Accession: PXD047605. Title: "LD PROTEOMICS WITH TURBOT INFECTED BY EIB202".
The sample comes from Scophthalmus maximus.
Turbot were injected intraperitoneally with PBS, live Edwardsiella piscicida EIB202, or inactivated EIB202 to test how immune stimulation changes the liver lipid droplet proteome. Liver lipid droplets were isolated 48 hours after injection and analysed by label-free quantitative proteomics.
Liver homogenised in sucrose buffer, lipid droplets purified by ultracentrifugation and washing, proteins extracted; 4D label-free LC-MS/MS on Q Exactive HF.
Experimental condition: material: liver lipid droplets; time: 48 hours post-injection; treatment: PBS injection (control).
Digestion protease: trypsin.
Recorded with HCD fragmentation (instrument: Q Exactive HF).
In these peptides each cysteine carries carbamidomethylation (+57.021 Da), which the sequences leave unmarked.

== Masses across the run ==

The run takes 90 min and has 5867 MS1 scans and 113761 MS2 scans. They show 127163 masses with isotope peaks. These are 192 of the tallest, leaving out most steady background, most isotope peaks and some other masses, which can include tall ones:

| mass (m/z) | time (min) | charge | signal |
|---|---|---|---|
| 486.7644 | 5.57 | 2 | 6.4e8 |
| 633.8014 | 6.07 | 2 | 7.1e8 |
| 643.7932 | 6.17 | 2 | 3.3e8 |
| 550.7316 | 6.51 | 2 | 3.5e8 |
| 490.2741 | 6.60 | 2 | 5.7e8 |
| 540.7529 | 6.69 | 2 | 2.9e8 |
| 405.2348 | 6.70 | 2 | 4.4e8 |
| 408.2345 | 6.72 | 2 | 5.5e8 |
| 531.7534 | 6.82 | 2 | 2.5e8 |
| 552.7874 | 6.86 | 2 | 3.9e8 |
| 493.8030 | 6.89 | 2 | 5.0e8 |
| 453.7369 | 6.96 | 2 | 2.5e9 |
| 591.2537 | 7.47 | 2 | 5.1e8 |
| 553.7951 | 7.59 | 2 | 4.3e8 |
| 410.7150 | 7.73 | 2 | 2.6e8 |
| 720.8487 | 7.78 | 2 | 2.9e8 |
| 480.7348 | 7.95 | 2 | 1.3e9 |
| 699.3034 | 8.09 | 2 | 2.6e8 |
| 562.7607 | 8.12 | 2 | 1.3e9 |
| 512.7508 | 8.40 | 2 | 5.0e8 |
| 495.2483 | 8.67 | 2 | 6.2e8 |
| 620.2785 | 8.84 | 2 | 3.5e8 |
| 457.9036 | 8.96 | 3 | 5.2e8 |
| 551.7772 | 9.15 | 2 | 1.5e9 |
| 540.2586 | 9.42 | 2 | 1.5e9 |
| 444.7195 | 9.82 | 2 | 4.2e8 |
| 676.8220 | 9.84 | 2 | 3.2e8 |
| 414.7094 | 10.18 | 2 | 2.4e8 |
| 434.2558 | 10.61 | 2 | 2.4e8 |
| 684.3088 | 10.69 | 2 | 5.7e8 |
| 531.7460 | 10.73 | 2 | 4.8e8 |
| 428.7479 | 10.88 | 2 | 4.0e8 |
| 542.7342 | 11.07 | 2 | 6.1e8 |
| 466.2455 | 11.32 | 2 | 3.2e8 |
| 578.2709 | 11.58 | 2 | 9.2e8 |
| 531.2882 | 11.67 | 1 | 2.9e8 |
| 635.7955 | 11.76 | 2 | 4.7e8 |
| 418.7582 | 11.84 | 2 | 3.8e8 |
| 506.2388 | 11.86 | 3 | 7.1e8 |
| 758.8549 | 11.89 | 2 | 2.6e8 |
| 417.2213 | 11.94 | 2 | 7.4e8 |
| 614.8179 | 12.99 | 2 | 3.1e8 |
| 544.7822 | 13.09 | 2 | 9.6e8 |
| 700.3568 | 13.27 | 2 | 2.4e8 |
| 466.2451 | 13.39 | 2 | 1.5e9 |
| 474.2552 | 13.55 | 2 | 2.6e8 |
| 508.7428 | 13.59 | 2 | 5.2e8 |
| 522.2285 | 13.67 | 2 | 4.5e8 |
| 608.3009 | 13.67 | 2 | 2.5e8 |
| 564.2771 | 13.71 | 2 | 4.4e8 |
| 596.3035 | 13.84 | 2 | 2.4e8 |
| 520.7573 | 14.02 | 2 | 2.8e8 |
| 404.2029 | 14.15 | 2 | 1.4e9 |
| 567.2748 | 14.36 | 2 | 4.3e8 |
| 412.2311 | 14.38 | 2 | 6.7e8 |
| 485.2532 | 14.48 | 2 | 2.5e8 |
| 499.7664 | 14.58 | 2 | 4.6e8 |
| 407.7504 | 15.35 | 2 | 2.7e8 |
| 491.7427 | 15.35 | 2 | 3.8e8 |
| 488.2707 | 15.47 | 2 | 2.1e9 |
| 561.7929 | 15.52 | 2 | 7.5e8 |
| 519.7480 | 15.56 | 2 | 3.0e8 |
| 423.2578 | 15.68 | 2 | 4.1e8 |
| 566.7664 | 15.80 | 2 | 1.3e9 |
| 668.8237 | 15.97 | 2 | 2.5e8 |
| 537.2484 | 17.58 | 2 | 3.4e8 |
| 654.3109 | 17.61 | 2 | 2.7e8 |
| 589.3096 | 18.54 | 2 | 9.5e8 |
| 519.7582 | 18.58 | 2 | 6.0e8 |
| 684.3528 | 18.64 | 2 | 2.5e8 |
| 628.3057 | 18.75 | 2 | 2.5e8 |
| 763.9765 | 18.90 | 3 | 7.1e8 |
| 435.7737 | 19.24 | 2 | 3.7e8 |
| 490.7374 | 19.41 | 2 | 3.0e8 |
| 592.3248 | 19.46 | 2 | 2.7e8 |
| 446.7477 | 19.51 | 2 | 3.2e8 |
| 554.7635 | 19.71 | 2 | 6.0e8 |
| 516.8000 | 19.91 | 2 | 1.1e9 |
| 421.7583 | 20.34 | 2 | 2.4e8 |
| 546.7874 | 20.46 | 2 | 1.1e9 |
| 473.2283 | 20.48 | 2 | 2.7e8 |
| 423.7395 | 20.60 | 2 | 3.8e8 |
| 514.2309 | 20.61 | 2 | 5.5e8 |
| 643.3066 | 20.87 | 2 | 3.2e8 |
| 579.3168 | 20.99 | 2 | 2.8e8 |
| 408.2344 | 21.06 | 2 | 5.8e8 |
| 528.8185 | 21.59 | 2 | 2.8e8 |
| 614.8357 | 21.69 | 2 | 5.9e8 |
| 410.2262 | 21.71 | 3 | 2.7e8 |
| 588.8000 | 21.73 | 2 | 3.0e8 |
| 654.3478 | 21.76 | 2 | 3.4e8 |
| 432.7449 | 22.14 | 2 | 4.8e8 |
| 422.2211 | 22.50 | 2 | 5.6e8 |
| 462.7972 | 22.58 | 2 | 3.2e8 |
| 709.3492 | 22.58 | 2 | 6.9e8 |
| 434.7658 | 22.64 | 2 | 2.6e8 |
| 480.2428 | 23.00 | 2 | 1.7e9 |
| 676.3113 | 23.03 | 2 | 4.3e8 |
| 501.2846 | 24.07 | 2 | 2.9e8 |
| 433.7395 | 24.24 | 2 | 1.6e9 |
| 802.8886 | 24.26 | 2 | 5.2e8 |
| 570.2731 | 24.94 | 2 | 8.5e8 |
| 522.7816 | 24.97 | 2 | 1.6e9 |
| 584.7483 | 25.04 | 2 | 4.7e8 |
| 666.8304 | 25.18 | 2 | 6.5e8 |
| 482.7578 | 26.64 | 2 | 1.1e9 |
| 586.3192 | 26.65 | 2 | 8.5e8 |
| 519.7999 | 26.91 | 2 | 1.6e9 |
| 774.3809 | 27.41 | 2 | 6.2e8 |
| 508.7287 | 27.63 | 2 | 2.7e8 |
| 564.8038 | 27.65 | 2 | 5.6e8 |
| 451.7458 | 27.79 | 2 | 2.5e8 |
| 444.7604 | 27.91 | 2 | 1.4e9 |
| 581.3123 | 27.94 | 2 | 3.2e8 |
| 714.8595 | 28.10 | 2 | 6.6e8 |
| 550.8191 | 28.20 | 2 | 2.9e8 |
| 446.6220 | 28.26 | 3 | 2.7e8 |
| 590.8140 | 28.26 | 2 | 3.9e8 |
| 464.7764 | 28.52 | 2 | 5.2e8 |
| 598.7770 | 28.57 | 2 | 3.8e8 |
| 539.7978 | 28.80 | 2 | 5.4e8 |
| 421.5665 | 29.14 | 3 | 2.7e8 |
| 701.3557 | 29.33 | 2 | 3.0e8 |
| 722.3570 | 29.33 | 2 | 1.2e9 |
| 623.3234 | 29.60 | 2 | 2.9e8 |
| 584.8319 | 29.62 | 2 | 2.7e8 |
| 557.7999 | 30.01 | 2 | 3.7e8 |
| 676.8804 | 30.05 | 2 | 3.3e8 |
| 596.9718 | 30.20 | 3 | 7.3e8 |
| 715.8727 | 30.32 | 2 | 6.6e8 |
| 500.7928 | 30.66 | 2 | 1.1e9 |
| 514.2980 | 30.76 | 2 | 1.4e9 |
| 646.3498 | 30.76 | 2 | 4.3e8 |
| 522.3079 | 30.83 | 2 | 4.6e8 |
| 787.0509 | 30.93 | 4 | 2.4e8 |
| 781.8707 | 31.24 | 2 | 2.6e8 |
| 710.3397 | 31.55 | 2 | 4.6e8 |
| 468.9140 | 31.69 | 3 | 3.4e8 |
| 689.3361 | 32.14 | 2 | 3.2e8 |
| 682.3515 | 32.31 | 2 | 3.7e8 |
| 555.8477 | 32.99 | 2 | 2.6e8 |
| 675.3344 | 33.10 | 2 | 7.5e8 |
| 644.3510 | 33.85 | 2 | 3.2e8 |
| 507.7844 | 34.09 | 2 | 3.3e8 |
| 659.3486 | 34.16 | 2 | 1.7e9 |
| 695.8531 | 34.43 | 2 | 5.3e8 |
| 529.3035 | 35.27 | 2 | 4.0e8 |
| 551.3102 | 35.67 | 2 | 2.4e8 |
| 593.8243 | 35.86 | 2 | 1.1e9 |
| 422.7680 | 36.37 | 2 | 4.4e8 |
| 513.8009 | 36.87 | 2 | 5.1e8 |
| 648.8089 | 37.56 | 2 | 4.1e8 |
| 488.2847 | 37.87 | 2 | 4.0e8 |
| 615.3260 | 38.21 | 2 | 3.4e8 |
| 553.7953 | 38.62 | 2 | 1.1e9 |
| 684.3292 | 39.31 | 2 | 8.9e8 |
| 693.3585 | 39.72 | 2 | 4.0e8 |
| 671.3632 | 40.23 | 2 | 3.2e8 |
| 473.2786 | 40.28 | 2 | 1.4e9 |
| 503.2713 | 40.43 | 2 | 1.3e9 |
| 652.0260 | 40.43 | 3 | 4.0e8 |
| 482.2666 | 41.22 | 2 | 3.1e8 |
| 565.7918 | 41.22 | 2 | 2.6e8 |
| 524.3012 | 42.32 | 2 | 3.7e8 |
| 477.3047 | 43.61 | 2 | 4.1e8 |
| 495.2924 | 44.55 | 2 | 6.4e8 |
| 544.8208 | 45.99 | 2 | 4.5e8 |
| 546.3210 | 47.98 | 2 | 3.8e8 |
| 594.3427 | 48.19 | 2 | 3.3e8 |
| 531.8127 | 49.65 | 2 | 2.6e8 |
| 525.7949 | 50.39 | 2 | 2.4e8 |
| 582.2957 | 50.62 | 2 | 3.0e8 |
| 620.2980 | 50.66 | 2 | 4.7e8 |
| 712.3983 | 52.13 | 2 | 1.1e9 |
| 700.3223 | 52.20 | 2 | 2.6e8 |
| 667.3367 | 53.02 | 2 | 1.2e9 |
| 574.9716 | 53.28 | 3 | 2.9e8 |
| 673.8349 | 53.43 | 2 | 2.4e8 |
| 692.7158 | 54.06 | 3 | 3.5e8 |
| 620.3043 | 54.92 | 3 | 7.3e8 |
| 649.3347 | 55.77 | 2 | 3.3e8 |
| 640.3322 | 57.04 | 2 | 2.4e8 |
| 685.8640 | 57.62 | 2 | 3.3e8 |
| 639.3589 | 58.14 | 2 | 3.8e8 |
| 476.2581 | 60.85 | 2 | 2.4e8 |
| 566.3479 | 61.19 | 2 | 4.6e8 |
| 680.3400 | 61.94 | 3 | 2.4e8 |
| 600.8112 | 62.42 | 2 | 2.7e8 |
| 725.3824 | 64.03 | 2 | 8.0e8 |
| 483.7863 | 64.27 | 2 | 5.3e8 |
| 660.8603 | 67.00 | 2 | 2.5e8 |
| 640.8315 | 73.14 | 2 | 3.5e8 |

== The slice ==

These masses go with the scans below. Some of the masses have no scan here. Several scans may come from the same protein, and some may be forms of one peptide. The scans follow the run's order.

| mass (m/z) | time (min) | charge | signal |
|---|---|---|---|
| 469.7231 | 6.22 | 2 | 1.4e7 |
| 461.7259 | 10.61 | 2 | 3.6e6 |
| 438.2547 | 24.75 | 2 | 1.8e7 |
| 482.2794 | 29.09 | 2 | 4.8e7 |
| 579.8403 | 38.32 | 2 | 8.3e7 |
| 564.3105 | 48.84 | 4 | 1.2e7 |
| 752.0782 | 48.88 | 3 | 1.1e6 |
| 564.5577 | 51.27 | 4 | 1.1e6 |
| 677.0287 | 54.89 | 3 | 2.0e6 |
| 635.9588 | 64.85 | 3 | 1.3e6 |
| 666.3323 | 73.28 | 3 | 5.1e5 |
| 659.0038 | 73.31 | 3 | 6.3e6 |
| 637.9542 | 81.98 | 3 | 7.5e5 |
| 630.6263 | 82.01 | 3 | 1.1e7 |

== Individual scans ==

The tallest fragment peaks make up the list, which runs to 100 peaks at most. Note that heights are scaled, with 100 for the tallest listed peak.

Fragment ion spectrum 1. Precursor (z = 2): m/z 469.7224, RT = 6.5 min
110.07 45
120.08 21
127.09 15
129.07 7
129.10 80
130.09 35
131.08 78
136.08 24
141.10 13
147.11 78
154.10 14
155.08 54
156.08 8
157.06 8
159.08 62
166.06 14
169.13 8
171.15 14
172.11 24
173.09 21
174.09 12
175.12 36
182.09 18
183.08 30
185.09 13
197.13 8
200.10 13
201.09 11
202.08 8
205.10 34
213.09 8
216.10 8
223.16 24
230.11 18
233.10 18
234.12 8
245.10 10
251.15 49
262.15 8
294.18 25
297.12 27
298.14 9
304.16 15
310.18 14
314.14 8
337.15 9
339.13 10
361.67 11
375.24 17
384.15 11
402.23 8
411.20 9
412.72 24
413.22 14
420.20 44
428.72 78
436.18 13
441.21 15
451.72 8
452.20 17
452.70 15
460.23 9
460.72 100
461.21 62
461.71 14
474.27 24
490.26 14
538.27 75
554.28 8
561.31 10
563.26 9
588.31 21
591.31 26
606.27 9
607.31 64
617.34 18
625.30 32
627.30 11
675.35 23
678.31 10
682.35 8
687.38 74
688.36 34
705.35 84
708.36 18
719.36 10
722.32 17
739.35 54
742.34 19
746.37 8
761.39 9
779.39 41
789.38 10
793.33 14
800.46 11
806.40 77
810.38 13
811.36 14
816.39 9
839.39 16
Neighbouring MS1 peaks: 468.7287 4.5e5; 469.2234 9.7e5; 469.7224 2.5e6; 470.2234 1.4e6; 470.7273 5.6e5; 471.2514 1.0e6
Fragment ions: 147.11 [y1 +K]; 294.18 [y2 +F]; 441.21 [y3 +M(+15.99)]; 538.27 [y4 +P]; 625.30 [y5 +S]; 739.35 [y6 +N]; 810.38 [y7 +A]; 200.10 [b2 +QA]; 129.10 [y1-18]; 130.09 [y1-17]; 474.27 [y4-64]; 561.31 [y5-64]; 675.35 [y6-64]; 722.32 [y6-17]; 182.09 [b2-18]; 183.08 [b2-17]; 297.12 [b3-17]; 384.15 [b4-17]; 172.11 [a2]; 460.72 [precursor-18(2+)]; 461.21 [precursor-17(2+)]; 120.08 [immonium F]
Match: QANSPM(+15.99)FK - 0.99
Probably co-isolated: SAATPAEYK, charge 2, m/z 469.23; its peaks: 159.08 [b2]; 230.11 [b3]; 310.18 [y2]; 607.31 [y5]; 708.36 [y6]; 779.39 [y7]

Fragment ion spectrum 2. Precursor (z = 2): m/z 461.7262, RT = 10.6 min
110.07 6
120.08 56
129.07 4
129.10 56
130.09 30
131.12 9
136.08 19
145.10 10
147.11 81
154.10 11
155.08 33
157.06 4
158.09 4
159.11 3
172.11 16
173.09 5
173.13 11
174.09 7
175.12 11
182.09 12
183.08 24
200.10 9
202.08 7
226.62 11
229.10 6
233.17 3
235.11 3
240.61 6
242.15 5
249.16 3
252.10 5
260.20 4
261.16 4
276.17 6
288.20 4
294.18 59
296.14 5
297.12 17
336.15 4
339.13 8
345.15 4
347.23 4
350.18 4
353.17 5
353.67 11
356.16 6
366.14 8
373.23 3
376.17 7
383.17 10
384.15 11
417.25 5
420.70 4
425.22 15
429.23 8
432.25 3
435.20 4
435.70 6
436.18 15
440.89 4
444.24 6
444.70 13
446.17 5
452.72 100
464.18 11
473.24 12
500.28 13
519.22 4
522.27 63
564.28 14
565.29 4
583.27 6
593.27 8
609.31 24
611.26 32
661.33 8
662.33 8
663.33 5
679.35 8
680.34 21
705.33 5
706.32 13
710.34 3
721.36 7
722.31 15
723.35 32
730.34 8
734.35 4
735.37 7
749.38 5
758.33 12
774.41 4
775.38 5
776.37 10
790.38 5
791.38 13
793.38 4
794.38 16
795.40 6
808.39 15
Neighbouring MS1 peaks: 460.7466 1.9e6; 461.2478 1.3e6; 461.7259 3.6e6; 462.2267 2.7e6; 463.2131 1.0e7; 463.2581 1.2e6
Relative to scan 1, this peptide measures about 15.99 Da lighter. The peaks in common include scan 1's b2, y1 and y2. Moved by the same mass: scan 1's y3 to 425.22, y4 to 522.27, y5 to 609.31, y6 to 723.35, y7 to 794.38.
Fragment ions: 147.11 [y1 +K]; 294.18 [y2 +F]; 425.22 [y3 +M]; 522.27 [y4 +P]; 609.31 [y5 +S]; 723.35 [y6 +N]; 794.38 [y7 +A]; 200.10 [b2 +QA]; 129.10 [y1-18]; 130.09 [y1-17]; 276.17 [y2-18]; 706.32 [y6-17]; 353.17 [y6-18(2+)]; 353.67 [y6-17(2+)]; 182.09 [b2-18]; 183.08 [b2-17]; 297.12 [b3-17]; 383.17 [b4-18]; 384.15 [b4-17]; 611.26 [b6-18]; 758.33 [b7-18]; 172.11 [a2]; 452.72 [precursor-18(2+)]; 174.09 [int(NS-28)]; 202.08 [int(NS)]; 229.10 [int(PM)]; 120.08 [immonium F]
Match: QANSPMFK - 0.99

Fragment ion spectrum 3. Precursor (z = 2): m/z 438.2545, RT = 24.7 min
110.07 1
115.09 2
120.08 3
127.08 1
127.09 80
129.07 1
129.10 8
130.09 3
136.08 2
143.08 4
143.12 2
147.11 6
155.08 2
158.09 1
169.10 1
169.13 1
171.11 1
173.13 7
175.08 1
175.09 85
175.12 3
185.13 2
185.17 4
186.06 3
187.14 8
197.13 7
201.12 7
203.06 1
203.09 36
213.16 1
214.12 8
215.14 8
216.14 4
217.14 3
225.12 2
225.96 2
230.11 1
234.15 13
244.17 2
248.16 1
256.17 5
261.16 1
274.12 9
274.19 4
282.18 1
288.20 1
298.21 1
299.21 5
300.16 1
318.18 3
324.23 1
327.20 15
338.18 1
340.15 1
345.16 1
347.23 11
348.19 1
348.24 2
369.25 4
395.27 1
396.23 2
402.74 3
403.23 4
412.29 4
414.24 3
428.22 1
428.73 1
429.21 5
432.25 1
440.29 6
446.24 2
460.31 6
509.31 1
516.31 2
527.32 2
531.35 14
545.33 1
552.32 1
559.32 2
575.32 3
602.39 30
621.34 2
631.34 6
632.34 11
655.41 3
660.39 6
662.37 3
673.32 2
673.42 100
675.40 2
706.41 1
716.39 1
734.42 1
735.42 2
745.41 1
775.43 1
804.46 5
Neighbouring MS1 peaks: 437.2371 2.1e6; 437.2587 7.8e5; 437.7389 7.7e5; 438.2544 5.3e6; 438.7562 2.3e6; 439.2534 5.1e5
Fragment ions: 147.11 [y1 +K]; 234.15 [y2 +S]; 347.23 [y3 +L]; 460.31 [y4 +L]; 531.35 [y5 +A]; 602.39 [y6 +A]; 673.42 [y7 +A]; 804.46 [y8 +M]; 402.74 [y8(2+)]; 203.09 [b2 +AM]; 274.12 [b3 +A]; 345.16 [b4 +A]; 129.10 [y1-18]; 130.09 [y1-17]; 655.41 [y7-18]; 175.09 [a2]; 115.09 [int(AA-28)]; 143.08 [int(AA)]; 173.13 [int(LS-28)]; 185.13 [int(AL)]; 201.12 [int(LS)]; 214.12 [int(AAA)]; 256.17 [int(AAL)]; 298.21 [int(ALL)]; 327.20 [int(AAAL)]; 369.25 [int(AALL)]
Match: AMAAALLSK - 0.99

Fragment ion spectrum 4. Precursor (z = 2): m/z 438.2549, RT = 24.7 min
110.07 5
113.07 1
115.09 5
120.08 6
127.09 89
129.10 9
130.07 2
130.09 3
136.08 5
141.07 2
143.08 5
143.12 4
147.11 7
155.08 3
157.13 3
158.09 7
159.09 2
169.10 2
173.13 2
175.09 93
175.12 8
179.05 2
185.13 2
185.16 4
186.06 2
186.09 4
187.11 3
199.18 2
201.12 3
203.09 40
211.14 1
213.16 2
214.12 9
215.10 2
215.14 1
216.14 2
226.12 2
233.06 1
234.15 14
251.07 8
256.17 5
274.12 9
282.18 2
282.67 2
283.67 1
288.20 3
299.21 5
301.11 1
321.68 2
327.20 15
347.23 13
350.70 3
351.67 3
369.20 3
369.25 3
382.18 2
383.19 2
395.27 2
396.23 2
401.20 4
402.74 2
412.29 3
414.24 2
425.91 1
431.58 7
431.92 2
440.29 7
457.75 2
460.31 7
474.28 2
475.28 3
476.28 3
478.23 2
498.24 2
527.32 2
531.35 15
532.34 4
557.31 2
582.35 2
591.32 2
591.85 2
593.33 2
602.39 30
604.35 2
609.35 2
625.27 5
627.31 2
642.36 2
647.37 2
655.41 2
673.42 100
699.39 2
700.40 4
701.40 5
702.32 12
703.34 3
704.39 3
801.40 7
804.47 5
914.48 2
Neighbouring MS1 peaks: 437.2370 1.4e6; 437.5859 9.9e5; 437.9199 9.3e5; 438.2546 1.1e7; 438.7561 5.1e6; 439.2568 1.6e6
The same precursor as scan 3 and at about the same time. Shared peaks include that scan's y2, y3, y4, y5, y6, y7, y8 and y8(2+).
Fragment ions: 147.11 [y1 +K]; 234.15 [y2 +S]; 347.23 [y3 +L]; 460.31 [y4 +L]; 531.35 [y5 +A]; 602.39 [y6 +A]; 673.42 [y7 +A]; 804.47 [y8 +M]; 402.74 [y8(2+)]; 203.09 [b2 +AM]; 274.12 [b3 +A]; 129.10 [y1-18]; 130.09 [y1-17]; 216.14 [y2-18]; 655.41 [y7-18]; 175.09 [a2]; 115.09 [int(AA-28)]; 143.08 [int(AA)]; 157.13 [int(AL-28)]; 173.13 [int(LS-28)]; 185.13 [int(AL)]; 201.12 [int(LS)]; 214.12 [int(AAA)]; 256.17 [int(AAL)]; 327.20 [int(AAAL)]; 369.25 [int(AALL)]
Match: AMAAALLSK - 0.99

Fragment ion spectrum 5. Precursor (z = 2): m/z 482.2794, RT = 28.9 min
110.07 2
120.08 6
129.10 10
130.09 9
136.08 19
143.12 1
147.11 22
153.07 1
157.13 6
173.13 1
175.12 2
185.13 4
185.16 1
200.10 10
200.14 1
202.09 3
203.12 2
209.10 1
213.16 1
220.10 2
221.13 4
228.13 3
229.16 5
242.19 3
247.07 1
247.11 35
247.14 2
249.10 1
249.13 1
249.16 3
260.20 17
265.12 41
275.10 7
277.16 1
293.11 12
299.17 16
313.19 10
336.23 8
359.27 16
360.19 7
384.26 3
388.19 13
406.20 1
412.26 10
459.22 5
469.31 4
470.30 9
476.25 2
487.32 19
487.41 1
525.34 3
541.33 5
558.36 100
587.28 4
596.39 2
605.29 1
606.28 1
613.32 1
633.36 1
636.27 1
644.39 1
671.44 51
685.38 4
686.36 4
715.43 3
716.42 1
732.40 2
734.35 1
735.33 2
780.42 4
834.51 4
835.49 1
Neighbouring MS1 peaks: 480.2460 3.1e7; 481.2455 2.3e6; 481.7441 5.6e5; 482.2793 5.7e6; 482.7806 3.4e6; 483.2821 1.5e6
Fragment ions: 147.11 [y1 +K]; 260.20 [y2 +L]; 359.27 [y3 +V]; 487.32 [y4 +Q]; 558.36 [y5 +A]; 671.44 [y6 +I]; 336.23 [y6(2+)]; 834.51 [y7 +Y]; 293.11 [b2 +EY]; 406.20 [b3 +I]; 605.29 [b5 +AQ]; 129.10 [y1-18]; 130.09 [y1-17]; 242.19 [y2-18]; 469.31 [y4-18]; 470.30 [y4-17]; 541.33 [y5-17]; 275.10 [b2-18]; 388.19 [b3-18]; 459.22 [b4-18]; 587.28 [b5-18]; 686.36 [b6-18]; 265.12 [a2]; 157.13 [int(IA-28)]; 185.13 [int(IA)]; 185.16 [int(VL-28)]; 200.10 [int(AQ)]; 200.14 [int(QV-28)]; 213.16 [int(VL)]; 228.13 [int(QV)]; 249.16 [int(YI-28)]; 277.16 [int(YI)]; 299.17 [int(AQV)]; 313.19 [int(IAQ)]; 412.26 [int(IAQV)]; 476.25 [int(YIAQ)]; 136.08 [immonium Y]
Match: EYIAQVLK - 0.99

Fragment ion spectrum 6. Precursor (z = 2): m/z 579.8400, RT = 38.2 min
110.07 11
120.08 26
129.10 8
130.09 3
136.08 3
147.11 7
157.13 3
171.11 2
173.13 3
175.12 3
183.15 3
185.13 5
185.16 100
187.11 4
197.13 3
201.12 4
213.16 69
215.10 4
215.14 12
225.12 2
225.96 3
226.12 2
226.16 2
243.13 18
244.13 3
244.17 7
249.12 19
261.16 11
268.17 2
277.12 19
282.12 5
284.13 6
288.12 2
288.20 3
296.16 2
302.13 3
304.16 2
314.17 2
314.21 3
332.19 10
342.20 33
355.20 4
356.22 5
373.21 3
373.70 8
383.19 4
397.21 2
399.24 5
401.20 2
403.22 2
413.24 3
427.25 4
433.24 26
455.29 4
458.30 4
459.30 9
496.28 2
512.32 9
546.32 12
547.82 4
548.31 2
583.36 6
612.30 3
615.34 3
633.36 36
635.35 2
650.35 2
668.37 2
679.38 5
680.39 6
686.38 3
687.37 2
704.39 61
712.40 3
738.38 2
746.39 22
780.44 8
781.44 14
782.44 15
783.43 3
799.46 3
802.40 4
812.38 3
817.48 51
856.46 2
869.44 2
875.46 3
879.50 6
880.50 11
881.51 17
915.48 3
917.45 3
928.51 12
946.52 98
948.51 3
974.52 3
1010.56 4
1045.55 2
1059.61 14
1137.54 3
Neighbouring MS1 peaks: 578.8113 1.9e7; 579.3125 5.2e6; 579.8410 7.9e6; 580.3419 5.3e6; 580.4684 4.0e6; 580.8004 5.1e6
Fragment ions: 147.11 [y1 +K]; 261.16 [y2 +N]; 332.19 [y3 +A]; 433.24 [y4 +T]; 546.32 [y5 +I]; 633.36 [y6 +S]; 704.39 [y7 +A]; 817.48 [y8 +L]; 946.52 [y9 +E]; 1059.61 [y10 +L]; 213.16 [b2 +VL]; 342.20 [b3 +E]; 455.29 [b4 +L]; 129.10 [y1-18]; 130.09 [y1-17]; 244.13 [y2-17]; 615.34 [y6-18]; 686.38 [y7-18]; 687.37 [y7-17]; 799.46 [y8-18]; 928.51 [y9-18]; 185.16 [a2]; 314.21 [a3]; 157.13 [int(LA-28)]; 173.13 [int(SI-28)]; 185.13 [int(LA)]; 197.13 [int(IT-18)]; 201.12 [int(SI)]; 215.14 [int(IT)]; 225.12 [int(LE-18)]; 243.13 [int(LE)]; 356.22 [int(LEL)]; 373.21 [int(ASIT)]; 401.20 [int(ELAS)]; 427.25 [int(LELA)]
Match: VLELASITANK - 0.99

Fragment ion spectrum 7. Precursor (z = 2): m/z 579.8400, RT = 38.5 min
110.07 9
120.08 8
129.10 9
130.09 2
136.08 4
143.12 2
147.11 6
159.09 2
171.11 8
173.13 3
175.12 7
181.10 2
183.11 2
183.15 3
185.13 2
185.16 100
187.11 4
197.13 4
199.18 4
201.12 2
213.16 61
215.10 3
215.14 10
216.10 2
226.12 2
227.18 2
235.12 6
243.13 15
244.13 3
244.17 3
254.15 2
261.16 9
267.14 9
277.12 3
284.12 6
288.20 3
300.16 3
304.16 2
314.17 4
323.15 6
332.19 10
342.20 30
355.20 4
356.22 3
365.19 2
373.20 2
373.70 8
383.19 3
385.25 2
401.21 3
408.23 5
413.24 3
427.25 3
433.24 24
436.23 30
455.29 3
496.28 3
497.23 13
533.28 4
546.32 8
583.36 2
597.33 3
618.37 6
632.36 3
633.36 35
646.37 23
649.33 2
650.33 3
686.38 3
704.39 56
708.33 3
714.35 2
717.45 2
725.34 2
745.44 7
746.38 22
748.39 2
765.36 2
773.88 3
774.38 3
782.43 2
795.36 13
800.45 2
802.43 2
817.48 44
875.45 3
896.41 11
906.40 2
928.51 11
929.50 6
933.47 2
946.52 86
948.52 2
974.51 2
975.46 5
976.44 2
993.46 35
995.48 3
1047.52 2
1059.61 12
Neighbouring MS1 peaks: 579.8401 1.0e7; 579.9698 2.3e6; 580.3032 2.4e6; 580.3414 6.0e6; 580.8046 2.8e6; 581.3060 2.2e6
The same precursor as scan 6 and at about the same time. The peaks in common include scan 6's y3, y4, y5, y6, y7, y8, y9 and y10.
Fragment ions: 147.11 [y1 +K]; 261.16 [y2 +N]; 332.19 [y3 +A]; 433.24 [y4 +T]; 546.32 [y5 +I]; 633.36 [y6 +S]; 704.39 [y7 +A]; 817.48 [y8 +L]; 946.52 [y9 +E]; 1059.61 [y10 +L]; 213.16 [b2 +VL]; 342.20 [b3 +E]; 455.29 [b4 +L]; 129.10 [y1-18]; 130.09 [y1-17]; 686.38 [y7-18]; 800.45 [y8-17]; 928.51 [y9-18]; 929.50 [y9-17]; 185.16 [a2]; 173.13 [int(SI-28)]; 183.11 [int(SI-18)]; 197.13 [int(IT-18)]; 201.12 [int(SI)]; 215.14 [int(IT)]; 243.13 [int(LE)]; 314.17 [int(ELA)]; 356.22 [int(LEL)]; 401.21 [int(ELAS)]
Match: VLELASITANK - 0.99

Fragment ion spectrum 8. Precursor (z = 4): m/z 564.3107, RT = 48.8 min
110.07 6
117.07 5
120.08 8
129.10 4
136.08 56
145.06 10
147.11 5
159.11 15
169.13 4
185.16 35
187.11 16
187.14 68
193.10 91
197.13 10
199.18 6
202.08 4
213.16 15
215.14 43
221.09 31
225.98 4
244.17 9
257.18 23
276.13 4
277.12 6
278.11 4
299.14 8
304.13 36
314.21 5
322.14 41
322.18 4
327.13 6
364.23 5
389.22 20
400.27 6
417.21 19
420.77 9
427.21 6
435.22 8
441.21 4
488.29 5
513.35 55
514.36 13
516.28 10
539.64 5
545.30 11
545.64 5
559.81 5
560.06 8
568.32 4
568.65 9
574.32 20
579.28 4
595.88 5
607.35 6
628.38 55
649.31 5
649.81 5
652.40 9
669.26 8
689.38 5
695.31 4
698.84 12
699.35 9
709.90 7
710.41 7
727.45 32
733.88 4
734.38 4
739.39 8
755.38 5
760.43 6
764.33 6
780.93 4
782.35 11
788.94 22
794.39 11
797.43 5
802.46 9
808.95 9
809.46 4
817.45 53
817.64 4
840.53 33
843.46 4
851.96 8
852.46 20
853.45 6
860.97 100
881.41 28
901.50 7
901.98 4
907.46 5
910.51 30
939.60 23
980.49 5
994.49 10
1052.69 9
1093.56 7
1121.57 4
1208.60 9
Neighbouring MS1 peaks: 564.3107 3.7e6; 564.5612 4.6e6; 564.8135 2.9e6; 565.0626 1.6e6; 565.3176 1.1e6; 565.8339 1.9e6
Fragment ions: 147.11 [y1 +K]; 244.17 [y2 +P]; 400.27 [y3 +R]; 513.35 [y4 +L]; 257.18 [y4(2+)]; 628.38 [y5 +D]; 727.45 [y6 +V]; 364.23 [y6(2+)]; 840.53 [y7 +L]; 420.77 [y7(2+)]; 939.60 [y8 +V]; 1052.69 [y9 +L]; 652.40 [y11(2+) +NH]; 709.90 [y12(2+) +D]; 760.43 [y13(2+) +T]; 788.94 [y14(2+) +G]; 817.45 [y15(2+) +G]; 545.30 [y15(3+)]; 860.97 [y16(2+) +S]; 574.32 [y16(3+)]; 910.51 [y17(2+) +V]; 607.35 [y17(3+)]; 221.09 [b2 +GY]; 322.14 [b3 +T]; 435.22 [b4 +L]; 129.10 [y1-18]; 710.41 [y6-17]; 808.95 [y15-17(2+)]; 851.96 [y16-18(2+)]; 852.46 [y16-17(2+)]; 901.50 [y17-18(2+)]; 304.13 [b3-18]; 417.21 [b4-18]; 516.28 [b5-18]; 649.31 [b13-18(2+)]; 649.81 [b13-17(2+)]; 698.84 [b14-18(2+)]; 755.38 [b15-18(2+)]; 193.10 [a2]; 559.81 [precursor-18(4+)]; 560.06 [precursor-17(4+)]; 117.07 [int(SG-28)]; 145.06 [int(SG)]; 159.11 [int(VS-28)]; 185.16 [int(LV-28)]; 187.11 [int(VS)]; 187.14 [int(TL-28)]; 197.13 [int(TL-18)]; 202.08 [int(SGG)]; 213.16 [int(LV)]; 215.14 [int(TL)]; 314.21 [int(TLV)]; 110.07 [immonium H]; 136.08 [immonium Y]
Match: GYTLVSGGTDNHLVLVDLRPK - 0.99

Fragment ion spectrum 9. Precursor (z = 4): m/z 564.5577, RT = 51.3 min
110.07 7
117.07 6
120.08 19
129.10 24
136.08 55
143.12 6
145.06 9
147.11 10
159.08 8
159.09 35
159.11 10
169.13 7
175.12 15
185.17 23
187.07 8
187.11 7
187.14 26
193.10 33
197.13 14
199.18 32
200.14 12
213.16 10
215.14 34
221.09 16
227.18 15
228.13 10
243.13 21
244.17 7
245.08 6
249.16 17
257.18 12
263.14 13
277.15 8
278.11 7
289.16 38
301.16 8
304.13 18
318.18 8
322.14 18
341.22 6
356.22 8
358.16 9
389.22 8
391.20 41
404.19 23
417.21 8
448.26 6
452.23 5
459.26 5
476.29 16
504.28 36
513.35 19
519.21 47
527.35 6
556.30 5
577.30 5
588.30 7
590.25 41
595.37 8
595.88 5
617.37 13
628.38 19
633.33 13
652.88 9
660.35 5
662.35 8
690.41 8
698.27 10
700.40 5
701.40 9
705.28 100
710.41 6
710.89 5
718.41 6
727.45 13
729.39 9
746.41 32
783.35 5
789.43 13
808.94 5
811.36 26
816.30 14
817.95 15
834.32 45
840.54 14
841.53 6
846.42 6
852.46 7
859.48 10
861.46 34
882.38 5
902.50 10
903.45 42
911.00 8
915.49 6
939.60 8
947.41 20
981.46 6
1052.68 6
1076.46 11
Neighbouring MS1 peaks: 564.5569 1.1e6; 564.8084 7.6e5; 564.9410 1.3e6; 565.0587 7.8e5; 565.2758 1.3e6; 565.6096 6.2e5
Compared with scan 8, the neutral mass is about 0.99 Da heavier. Shared peaks include that scan's y2, y4, y4(2+), y5, y6, y7, y8 and y9. Shifted by that mass, divided by the ion's charge: scan 8's y11(2+) to 652.88, y12(2+) to 710.41, y14(2+) to 789.43, y15(2+) to 817.95, y16(2+) to 861.46.
Fragment ions: 147.11 [y1 +K]; 244.17 [y2 +P]; 513.35 [y4 +LR]; 257.18 [y4(2+)]; 628.38 [y5 +D]; 727.45 [y6 +V]; 840.54 [y7 +L]; 939.60 [y8 +V]; 1052.68 [y9 +L]; 595.37 [y10(2+) +H]; 652.88 [y11(2+) +N(+0.98)]; 710.41 [y12(2+) +D]; 789.43 [y14(2+) +GT]; 817.95 [y15(2+) +G]; 861.46 [y16(2+) +S]; 911.00 [y17(2+) +V]; 221.09 [b2 +GY]; 322.14 [b3 +T]; 129.10 [y1-18]; 701.40 [y12-18(2+)]; 808.94 [y15-18(2+)]; 852.46 [y16-18(2+)]; 902.50 [y17-17(2+)]; 304.13 [b3-18]; 417.21 [b4-18]; 193.10 [a2]; 110.07 [immonium H]; 136.08 [immonium Y]
Match: GYTLVSGGTDN(+0.98)HLVLVDLRPK - 0.98

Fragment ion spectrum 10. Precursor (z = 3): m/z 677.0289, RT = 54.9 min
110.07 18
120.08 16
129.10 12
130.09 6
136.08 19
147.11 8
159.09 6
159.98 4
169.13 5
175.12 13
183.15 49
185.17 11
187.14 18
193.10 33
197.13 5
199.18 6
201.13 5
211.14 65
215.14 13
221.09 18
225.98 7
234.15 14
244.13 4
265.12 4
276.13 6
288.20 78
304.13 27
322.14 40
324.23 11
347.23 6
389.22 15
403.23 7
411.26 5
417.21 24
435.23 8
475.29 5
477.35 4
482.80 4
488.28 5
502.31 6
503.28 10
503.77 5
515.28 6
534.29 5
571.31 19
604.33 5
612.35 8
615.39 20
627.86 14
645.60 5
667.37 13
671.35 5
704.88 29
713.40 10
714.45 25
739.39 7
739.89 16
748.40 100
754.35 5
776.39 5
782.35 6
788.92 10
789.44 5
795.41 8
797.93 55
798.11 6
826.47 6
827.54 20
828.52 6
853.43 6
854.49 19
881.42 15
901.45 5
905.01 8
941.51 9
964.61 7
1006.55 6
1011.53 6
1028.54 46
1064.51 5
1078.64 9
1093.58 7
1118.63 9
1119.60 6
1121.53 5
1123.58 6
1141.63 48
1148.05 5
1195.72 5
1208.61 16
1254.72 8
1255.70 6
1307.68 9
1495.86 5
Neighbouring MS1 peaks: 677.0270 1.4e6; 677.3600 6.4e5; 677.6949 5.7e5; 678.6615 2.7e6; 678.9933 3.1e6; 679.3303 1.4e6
Against scan 8, this peptide measures about 225.15 Da lighter. Shared peaks include that scan's b2, b3 and b4. Moved by the same mass: scan 8's y3 to 175.12 (y1 here), y4 to 288.20 (y2 here), y5 to 403.23 (y3 here), y6 to 502.31 (y4 here), y7 to 615.39 (y5 here).
Fragment ions: 175.12 [y1 +R]; 288.20 [y2 +L]; 403.23 [y3 +D]; 502.31 [y4 +V]; 615.39 [y5 +L]; 714.45 [y6 +V]; 827.54 [y7 +L]; 482.80 [y8(2+) +H]; 1078.64 [y9 +N]; 704.88 [y13(2+)]; 748.40 [y14(2+) +S]; 797.93 [y15(2+) +V]; 854.49 [y16(2+) +L]; 221.09 [b2 +GY]; 322.14 [b3 +T]; 435.23 [b4 +L]; 534.29 [b5 +V]; 667.37 [y12-18(2+)]; 739.39 [y14-18(2+)]; 739.89 [y14-17(2+)]; 788.92 [y15-18(2+)]; 304.13 [b3-18]; 417.21 [b4-18]; 193.10 [a2]; 671.35 [precursor-17(3+)]; 187.14 [int(TL-28)]; 197.13 [int(TL-18)]; 215.14 [int(TL)]; 265.12 [int(YT)]; 110.07 [immonium H]; 136.08 [immonium Y]
Match: GYTLVSGGTDNHLVLVDLR - 0.99

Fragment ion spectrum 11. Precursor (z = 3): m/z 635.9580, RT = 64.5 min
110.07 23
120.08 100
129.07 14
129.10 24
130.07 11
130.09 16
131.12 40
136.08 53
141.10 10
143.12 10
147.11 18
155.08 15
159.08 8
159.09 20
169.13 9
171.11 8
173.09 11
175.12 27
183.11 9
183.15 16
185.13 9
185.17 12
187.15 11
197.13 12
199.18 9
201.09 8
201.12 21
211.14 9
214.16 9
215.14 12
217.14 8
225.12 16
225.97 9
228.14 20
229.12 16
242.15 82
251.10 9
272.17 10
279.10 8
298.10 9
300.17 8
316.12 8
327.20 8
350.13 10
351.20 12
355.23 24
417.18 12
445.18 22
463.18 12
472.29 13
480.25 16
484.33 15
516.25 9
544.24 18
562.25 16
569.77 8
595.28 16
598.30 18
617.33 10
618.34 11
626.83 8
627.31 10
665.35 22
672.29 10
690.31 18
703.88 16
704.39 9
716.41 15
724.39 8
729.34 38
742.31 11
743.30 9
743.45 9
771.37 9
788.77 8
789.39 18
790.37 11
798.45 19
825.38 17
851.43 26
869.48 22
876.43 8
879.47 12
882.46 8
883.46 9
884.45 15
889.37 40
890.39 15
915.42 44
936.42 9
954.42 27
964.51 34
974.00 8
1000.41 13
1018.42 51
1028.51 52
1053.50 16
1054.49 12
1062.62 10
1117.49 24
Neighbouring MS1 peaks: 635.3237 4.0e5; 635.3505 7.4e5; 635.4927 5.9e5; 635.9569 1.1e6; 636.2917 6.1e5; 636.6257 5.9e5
Fragment ions: 147.11 [y1 +K]; 351.20 [y3 +GF]; 480.25 [y4 +E]; 595.28 [y5 +D]; 742.31 [y6 +M(+15.99)]; 889.37 [y7 +F]; 1018.42 [y8 +E]; 1117.49 [y9 +V]; 201.09 [b2 +EA]; 316.12 [b3 +D]; 463.18 [b4 +F]; 562.25 [b5 +V]; 690.31 [b6 +Q]; 789.39 [b7 +V]; 129.10 [y1-18]; 130.09 [y1-17]; 825.38 [y7-64]; 954.42 [y8-64]; 1000.41 [y8-18]; 298.10 [b3-18]; 445.18 [b4-18]; 544.24 [b5-18]; 672.29 [b6-18]; 771.37 [b7-18]; 173.09 [a2]; 327.20 [int(VQV)]; 120.08 [immonium F]
Match: EADFVQVVEFM(+15.99)DEGFK - 0.99

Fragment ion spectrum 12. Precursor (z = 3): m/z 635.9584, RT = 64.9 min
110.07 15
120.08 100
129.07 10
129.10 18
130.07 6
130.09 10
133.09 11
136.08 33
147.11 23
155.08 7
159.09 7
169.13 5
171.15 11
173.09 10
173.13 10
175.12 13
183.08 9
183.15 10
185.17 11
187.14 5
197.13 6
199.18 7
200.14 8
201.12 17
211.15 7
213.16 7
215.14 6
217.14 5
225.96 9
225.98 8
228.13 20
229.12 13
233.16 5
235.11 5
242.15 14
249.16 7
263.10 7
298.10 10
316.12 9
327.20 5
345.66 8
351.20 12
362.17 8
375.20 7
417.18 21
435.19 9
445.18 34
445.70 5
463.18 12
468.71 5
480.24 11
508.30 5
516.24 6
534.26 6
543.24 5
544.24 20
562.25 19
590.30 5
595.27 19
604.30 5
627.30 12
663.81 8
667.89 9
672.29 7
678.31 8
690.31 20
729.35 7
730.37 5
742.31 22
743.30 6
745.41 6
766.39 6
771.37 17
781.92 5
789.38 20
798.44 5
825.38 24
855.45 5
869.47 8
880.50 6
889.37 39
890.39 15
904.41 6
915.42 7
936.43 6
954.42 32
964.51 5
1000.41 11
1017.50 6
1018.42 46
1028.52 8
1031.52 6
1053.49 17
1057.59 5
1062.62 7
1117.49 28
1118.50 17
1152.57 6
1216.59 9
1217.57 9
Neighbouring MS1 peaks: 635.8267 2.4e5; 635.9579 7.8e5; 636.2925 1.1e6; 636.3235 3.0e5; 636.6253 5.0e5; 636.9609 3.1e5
The same precursor as scan 11 and at about the same time. The peaks in common include that scan's y1, y3, y4, y5, y6, y7, y8 and y9.
Fragment ions: 147.11 [y1 +K]; 351.20 [y3 +GF]; 480.24 [y4 +E]; 595.27 [y5 +D]; 742.31 [y6 +M(+15.99)]; 889.37 [y7 +F]; 1018.42 [y8 +E]; 1117.49 [y9 +V]; 316.12 [b3 +EAD]; 463.18 [b4 +F]; 562.25 [b5 +V]; 690.31 [b6 +Q]; 789.38 [b7 +V]; 1017.50 [b9 +VE]; 129.10 [y1-18]; 130.09 [y1-17]; 678.31 [y6-64]; 825.38 [y7-64]; 954.42 [y8-64]; 1000.41 [y8-18]; 1053.49 [y9-64]; 663.81 [y11-18(2+)]; 183.08 [b2-18]; 298.10 [b3-18]; 445.18 [b4-18]; 544.24 [b5-18]; 672.29 [b6-18]; 771.37 [b7-18]; 173.09 [a2]; 435.19 [a4]; 534.26 [a5]; 200.14 [int(VQ-28)]; 201.12 [int(VE-28)]; 228.13 [int(VQ)]; 229.12 [int(VE)]; 235.11 [int(DF-28)]; 263.10 [int(DF)]; 327.20 [int(VQV)]; 362.17 [int(DFV)]; 375.20 [int(FVQ)]; 120.08 [immonium F]
Match: EADFVQVVEFM(+15.99)DEGFK - 0.99

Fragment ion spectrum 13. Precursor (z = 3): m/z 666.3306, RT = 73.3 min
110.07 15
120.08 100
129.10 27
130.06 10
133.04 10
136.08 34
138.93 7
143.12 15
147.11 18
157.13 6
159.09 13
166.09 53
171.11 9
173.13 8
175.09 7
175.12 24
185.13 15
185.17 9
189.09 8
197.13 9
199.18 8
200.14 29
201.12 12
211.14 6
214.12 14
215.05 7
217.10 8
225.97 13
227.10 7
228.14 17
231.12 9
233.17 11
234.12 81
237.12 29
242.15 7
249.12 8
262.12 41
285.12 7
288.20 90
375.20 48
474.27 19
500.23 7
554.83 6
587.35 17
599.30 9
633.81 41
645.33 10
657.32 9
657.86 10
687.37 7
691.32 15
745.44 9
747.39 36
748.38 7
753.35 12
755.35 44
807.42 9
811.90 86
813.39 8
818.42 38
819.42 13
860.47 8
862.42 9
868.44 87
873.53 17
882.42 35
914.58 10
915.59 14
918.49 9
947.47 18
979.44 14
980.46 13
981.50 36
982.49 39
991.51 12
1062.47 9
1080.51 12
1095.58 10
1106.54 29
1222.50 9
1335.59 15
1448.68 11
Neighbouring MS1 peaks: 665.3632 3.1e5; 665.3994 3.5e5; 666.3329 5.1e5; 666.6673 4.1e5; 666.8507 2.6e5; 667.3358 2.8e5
Fragment ions: 175.12 [y1 +R]; 288.20 [y2 +L]; 474.27 [y4 +AD]; 587.35 [y5 +I]; 747.39 [y6 +C]; 818.42 [y7 +A]; 633.81 [y11(2+)]; 691.32 [y12(2+) +D]; 755.35 [y13(2+) +Q]; 811.90 [y14(2+) +L]; 868.44 [y15(2+) +L]; 262.12 [b2 +NF]; 375.20 [b3 +L]; 979.44 [b8]; 1080.51 [b9 +T]; 1062.47 [b9-18]; 234.12 [a2]; 143.12 [int(VA-28)]; 157.13 [int(IA-28)]; 171.11 [int(VA)]; 173.13 [int(TV-28)]; 185.13 [int(IA)]; 201.12 [int(TV)]; 242.15 [int(LQ)]; 120.08 [immonium F]; 133.04 [immonium C(cam)]
Match: NFLLQDPETVACIADLR + a sodium ion in place of a proton (+21.982 Da) (site open) - 0.90

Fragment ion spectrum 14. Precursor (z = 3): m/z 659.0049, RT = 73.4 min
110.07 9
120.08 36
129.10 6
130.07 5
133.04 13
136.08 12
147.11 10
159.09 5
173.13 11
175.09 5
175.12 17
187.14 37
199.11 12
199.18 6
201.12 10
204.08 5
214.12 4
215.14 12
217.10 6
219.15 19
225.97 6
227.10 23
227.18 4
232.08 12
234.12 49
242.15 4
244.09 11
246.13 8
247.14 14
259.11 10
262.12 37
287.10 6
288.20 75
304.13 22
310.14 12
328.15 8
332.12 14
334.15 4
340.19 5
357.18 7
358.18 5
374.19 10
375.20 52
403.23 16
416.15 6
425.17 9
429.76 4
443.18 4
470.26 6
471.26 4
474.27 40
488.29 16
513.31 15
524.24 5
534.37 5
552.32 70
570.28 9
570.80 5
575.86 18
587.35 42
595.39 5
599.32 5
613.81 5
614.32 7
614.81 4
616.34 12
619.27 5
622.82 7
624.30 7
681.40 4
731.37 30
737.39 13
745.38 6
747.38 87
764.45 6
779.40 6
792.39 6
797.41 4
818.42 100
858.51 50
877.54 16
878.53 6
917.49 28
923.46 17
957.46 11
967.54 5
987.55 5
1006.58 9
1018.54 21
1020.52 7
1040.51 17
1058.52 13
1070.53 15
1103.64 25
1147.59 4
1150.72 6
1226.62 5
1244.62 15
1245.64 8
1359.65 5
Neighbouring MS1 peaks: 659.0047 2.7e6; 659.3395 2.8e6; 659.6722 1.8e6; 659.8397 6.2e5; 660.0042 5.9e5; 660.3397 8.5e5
Compared with scan 13, the neutral mass is about 21.98 Da lighter. Recurring here: that scan's b2, b3, y1, y2, y4, y5, y6 and y7. Shifted by that mass, divided by the ion's charge: that scan's b8 to 957.46, b9 to 1058.52, y11(2+) to 622.82.
Fragment ions: 175.12 [y1 +R]; 288.20 [y2 +L]; 403.23 [y3 +D]; 474.27 [y4 +A]; 587.35 [y5 +I]; 747.38 [y6 +C]; 374.19 [y6(2+)]; 818.42 [y7 +A]; 917.49 [y8 +V]; 1018.54 [y9 +T]; 622.82 [y11(2+) +PE]; 262.12 [b2 +NF]; 375.20 [b3 +L]; 488.29 [b4 +L]; 616.34 [b5 +Q]; 731.37 [b6 +D]; 957.46 [b8 +PE]; 1058.52 [b9 +T]; 1226.62 [y11-18]; 613.81 [y11-18(2+)]; 792.39 [y14-17(2+)]; 358.18 [b3-17]; 471.26 [b4-17]; 599.32 [b5-17]; 1040.51 [b9-18]; 234.12 [a2]; 173.13 [int(TV-28)]; 199.11 [int(PE-28)]; 199.18 [int(LL-28)]; 201.12 [int(TV)]; 204.08 [int(AC-28)]; 227.10 [int(PE)]; 227.18 [int(LL)]; 232.08 [int(AC)]; 242.15 [int(LQ)]; 244.09 [int(QD)]; 310.14 [int(PET-18)]; 328.15 [int(PET)]; 443.18 [int(DPET)]; 470.26 [int(LLQD)]; 120.08 [immonium F]; 133.04 [immonium C(cam)]; 614.32 [y11-18(2+) iso1]
Match: NFLLQDPETVACIADLR - 0.99

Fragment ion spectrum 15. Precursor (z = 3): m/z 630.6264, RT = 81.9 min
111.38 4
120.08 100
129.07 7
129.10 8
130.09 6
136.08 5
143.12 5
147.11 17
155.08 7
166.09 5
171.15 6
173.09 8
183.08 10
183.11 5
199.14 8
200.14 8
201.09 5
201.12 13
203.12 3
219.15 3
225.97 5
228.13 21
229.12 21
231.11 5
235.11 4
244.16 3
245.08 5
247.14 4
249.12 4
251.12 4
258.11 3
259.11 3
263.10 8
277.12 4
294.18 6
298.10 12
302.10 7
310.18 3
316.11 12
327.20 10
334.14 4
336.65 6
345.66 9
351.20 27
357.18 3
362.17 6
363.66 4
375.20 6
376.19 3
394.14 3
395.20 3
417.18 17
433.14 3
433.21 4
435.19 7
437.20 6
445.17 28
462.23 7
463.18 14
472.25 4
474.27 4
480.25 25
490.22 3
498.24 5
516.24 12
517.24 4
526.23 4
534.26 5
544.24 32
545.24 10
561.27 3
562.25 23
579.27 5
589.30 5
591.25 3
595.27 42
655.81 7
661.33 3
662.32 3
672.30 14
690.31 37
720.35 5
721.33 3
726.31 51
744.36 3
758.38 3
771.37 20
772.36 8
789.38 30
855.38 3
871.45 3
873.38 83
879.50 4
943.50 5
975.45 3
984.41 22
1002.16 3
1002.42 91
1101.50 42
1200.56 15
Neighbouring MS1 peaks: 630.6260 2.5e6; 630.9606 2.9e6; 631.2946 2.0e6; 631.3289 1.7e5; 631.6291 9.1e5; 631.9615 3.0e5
Relative to scan 11, the neutral mass is about 15.99 Da lighter. Recurring here: that scan's b4, b5, b6, b7, y1, y3, y4 and y5. Shifted by that mass: scan 11's y6 to 726.31, y7 to 873.38, y8 to 1002.42, y9 to 1101.50.
Fragment ions: 147.11 [y1 +K]; 294.18 [y2 +F]; 351.20 [y3 +G]; 480.25 [y4 +E]; 595.27 [y5 +D]; 726.31 [y6 +M]; 363.66 [y6(2+)]; 873.38 [y7 +F]; 437.20 [y7(2+)]; 1002.42 [y8 +E]; 1101.50 [y9 +V]; 1200.56 [y10 +V]; 201.09 [b2 +EA]; 316.11 [b3 +D]; 463.18 [b4 +F]; 562.25 [b5 +V]; 690.31 [b6 +Q]; 789.38 [b7 +V]; 129.10 [y1-18]; 130.09 [y1-17]; 462.23 [y4-18]; 855.38 [y7-18]; 984.41 [y8-18]; 655.81 [y11-18(2+)]; 183.08 [b2-18]; 298.10 [b3-18]; 445.17 [b4-18]; 544.24 [b5-18]; 672.30 [b6-18]; 771.37 [b7-18]; 772.36 [b7-17]; 173.09 [a2]; 435.19 [a4]; 534.26 [a5]; 662.32 [a6]; 171.15 [int(VV-28)]; 199.14 [int(VV)]; 200.14 [int(VQ-28)]; 201.12 [int(VE-28)]; 219.15 [int(FV-28)]; 228.13 [int(VQ)]; 229.12 [int(VE)]; 235.11 [int(DF-28)]; 245.08 [int(DE)]; 247.14 [int(FV)]; 249.12 [int(EF-28)]; 259.11 [int(EF-18)]; 263.10 [int(DF)]; 277.12 [int(EF)]; 302.10 [int(DEG)]; 327.20 [int(VQV)]; 334.14 [int(ADF)]; 362.17 [int(DFV)]; 375.20 [int(FVQ)]; 376.19 [int(VEF)]; 394.14 [int(FMD)]; 433.14 [int(MDEG)]; 433.21 [int(ADFV)]; 474.27 [int(FVQV)]; 120.08 [immonium F]
Match: EADFVQVVEFMDEGFK - 0.99

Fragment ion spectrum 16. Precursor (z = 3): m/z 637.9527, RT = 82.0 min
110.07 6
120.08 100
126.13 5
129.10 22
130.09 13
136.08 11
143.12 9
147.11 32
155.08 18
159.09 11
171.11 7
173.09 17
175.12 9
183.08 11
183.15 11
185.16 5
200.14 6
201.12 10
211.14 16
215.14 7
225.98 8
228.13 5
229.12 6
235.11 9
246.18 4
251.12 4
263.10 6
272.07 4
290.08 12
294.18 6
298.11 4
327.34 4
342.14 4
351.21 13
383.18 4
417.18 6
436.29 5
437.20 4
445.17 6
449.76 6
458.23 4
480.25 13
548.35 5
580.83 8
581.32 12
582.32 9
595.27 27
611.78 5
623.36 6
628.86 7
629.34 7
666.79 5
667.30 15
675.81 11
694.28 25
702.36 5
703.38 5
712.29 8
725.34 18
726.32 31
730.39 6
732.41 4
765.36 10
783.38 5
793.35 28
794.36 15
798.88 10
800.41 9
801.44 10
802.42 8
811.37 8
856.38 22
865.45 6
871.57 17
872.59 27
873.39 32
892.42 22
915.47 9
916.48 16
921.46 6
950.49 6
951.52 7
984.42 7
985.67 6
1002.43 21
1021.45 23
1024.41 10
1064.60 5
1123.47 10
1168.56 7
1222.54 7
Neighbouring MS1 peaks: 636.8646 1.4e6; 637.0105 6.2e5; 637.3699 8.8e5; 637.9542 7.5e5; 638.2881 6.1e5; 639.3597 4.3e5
Relative to scan 15, this peptide measures about 21.98 Da heavier. Shared peaks include scan 15's y1, y2, y3, y4, y5, y6, y7 and y7(2+). Shifted by that mass: that scan's y8 to 1024.41, y9 to 1123.47, y10 to 1222.54.
Fragment ions: 147.11 [y1 +K]; 294.18 [y2 +F]; 351.21 [y3 +G]; 480.25 [y4 +E]; 595.27 [y5 +D]; 726.32 [y6 +M]; 873.39 [y7 +F]; 437.20 [y7(2+)]; 1024.41 [y8 +E(+21.98)]; 1123.47 [y9 +V]; 1222.54 [y10 +V]; 611.78 [y10(2+)]; 675.81 [y11(2+) +Q]; 725.34 [y12(2+) +V]; 798.88 [y13(2+) +F]; 856.38 [y14(2+) +D]; 129.10 [y1-18]; 130.09 [y1-17]; 666.79 [y11-18(2+)]; 667.30 [y11-17(2+)]; 183.08 [b2-18]; 298.11 [b3-18]; 445.17 [b4-18]; 1021.45 [b9-18]; 173.09 [a2]; 200.14 [int(VQ-28)]; 228.13 [int(VQ)]; 235.11 [int(DF-28)]; 263.10 [int(DF)]; 120.08 [immonium F]
Match: EADFVQVVEFMDEGFK plus a sodium ion in place of a proton (+21.982 Da), site not determined - 0.90

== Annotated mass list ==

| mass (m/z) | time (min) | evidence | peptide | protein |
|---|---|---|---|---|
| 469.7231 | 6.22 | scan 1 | QANSPM(+15.99)FK | Serine hydroxymethyltransferase (A0A6A4SH83) |
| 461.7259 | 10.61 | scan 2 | QANSPMFK | Serine hydroxymethyltransferase (A0A6A4SH83) |
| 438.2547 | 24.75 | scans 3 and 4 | AMAAALLSK | Serine hydroxymethyltransferase (A0A6A4SH83) |
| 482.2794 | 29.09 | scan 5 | EYIAQVLK | Serine hydroxymethyltransferase (A0A6A4SH83) |
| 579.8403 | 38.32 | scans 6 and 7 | VLELASITANK | Serine hydroxymethyltransferase (A0A6A4SH83) |
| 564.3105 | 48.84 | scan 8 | GYTLVSGGTDNHLVLVDLRPK | Serine hydroxymethyltransferase (A0A6A4SH83) |
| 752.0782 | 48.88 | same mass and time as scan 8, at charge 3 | GYTLVSGGTDNHLVLVDLRPK | Serine hydroxymethyltransferase (A0A6A4SH83) |
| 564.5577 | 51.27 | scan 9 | GYTLVSGGTDN(+0.98)HLVLVDLRPK | Serine hydroxymethyltransferase (A0A6A4SH83) |
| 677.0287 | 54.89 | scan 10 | GYTLVSGGTDNHLVLVDLR | Serine hydroxymethyltransferase (A0A6A4SH83) |
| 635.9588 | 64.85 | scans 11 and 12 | EADFVQVVEFM(+15.99)DEGFK | Serine hydroxymethyltransferase (A0A6A4SH83) |
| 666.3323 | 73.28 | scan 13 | NFLLQDPETVACIADLR and a sodium ion in place of a proton (+21.982 Da), position not fixed by the fragments | Serine hydroxymethyltransferase (A0A6A4SH83) |
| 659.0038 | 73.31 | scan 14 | NFLLQDPETVACIADLR | Serine hydroxymethyltransferase (A0A6A4SH83) |
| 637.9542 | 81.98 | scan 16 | EADFVQVVEFMDEGFK + a sodium ion in place of a proton (+21.982 Da) (site open) | Serine hydroxymethyltransferase (A0A6A4SH83) |
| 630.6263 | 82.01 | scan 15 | EADFVQVVEFMDEGFK | Serine hydroxymethyltransferase (A0A6A4SH83) |

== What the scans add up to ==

- Scans 1, 2, 3, 4, 5, 6, 7, 8, 9, 10, 11, 12, 13, 14, 15 and 16: 8 peptides of Serine hydroxymethyltransferase (F2P81_012274, A0A6A4SH83). These scans cover residues 790-805, 809-838, 848-858, 887-902 and 919-935 of its 953 residues.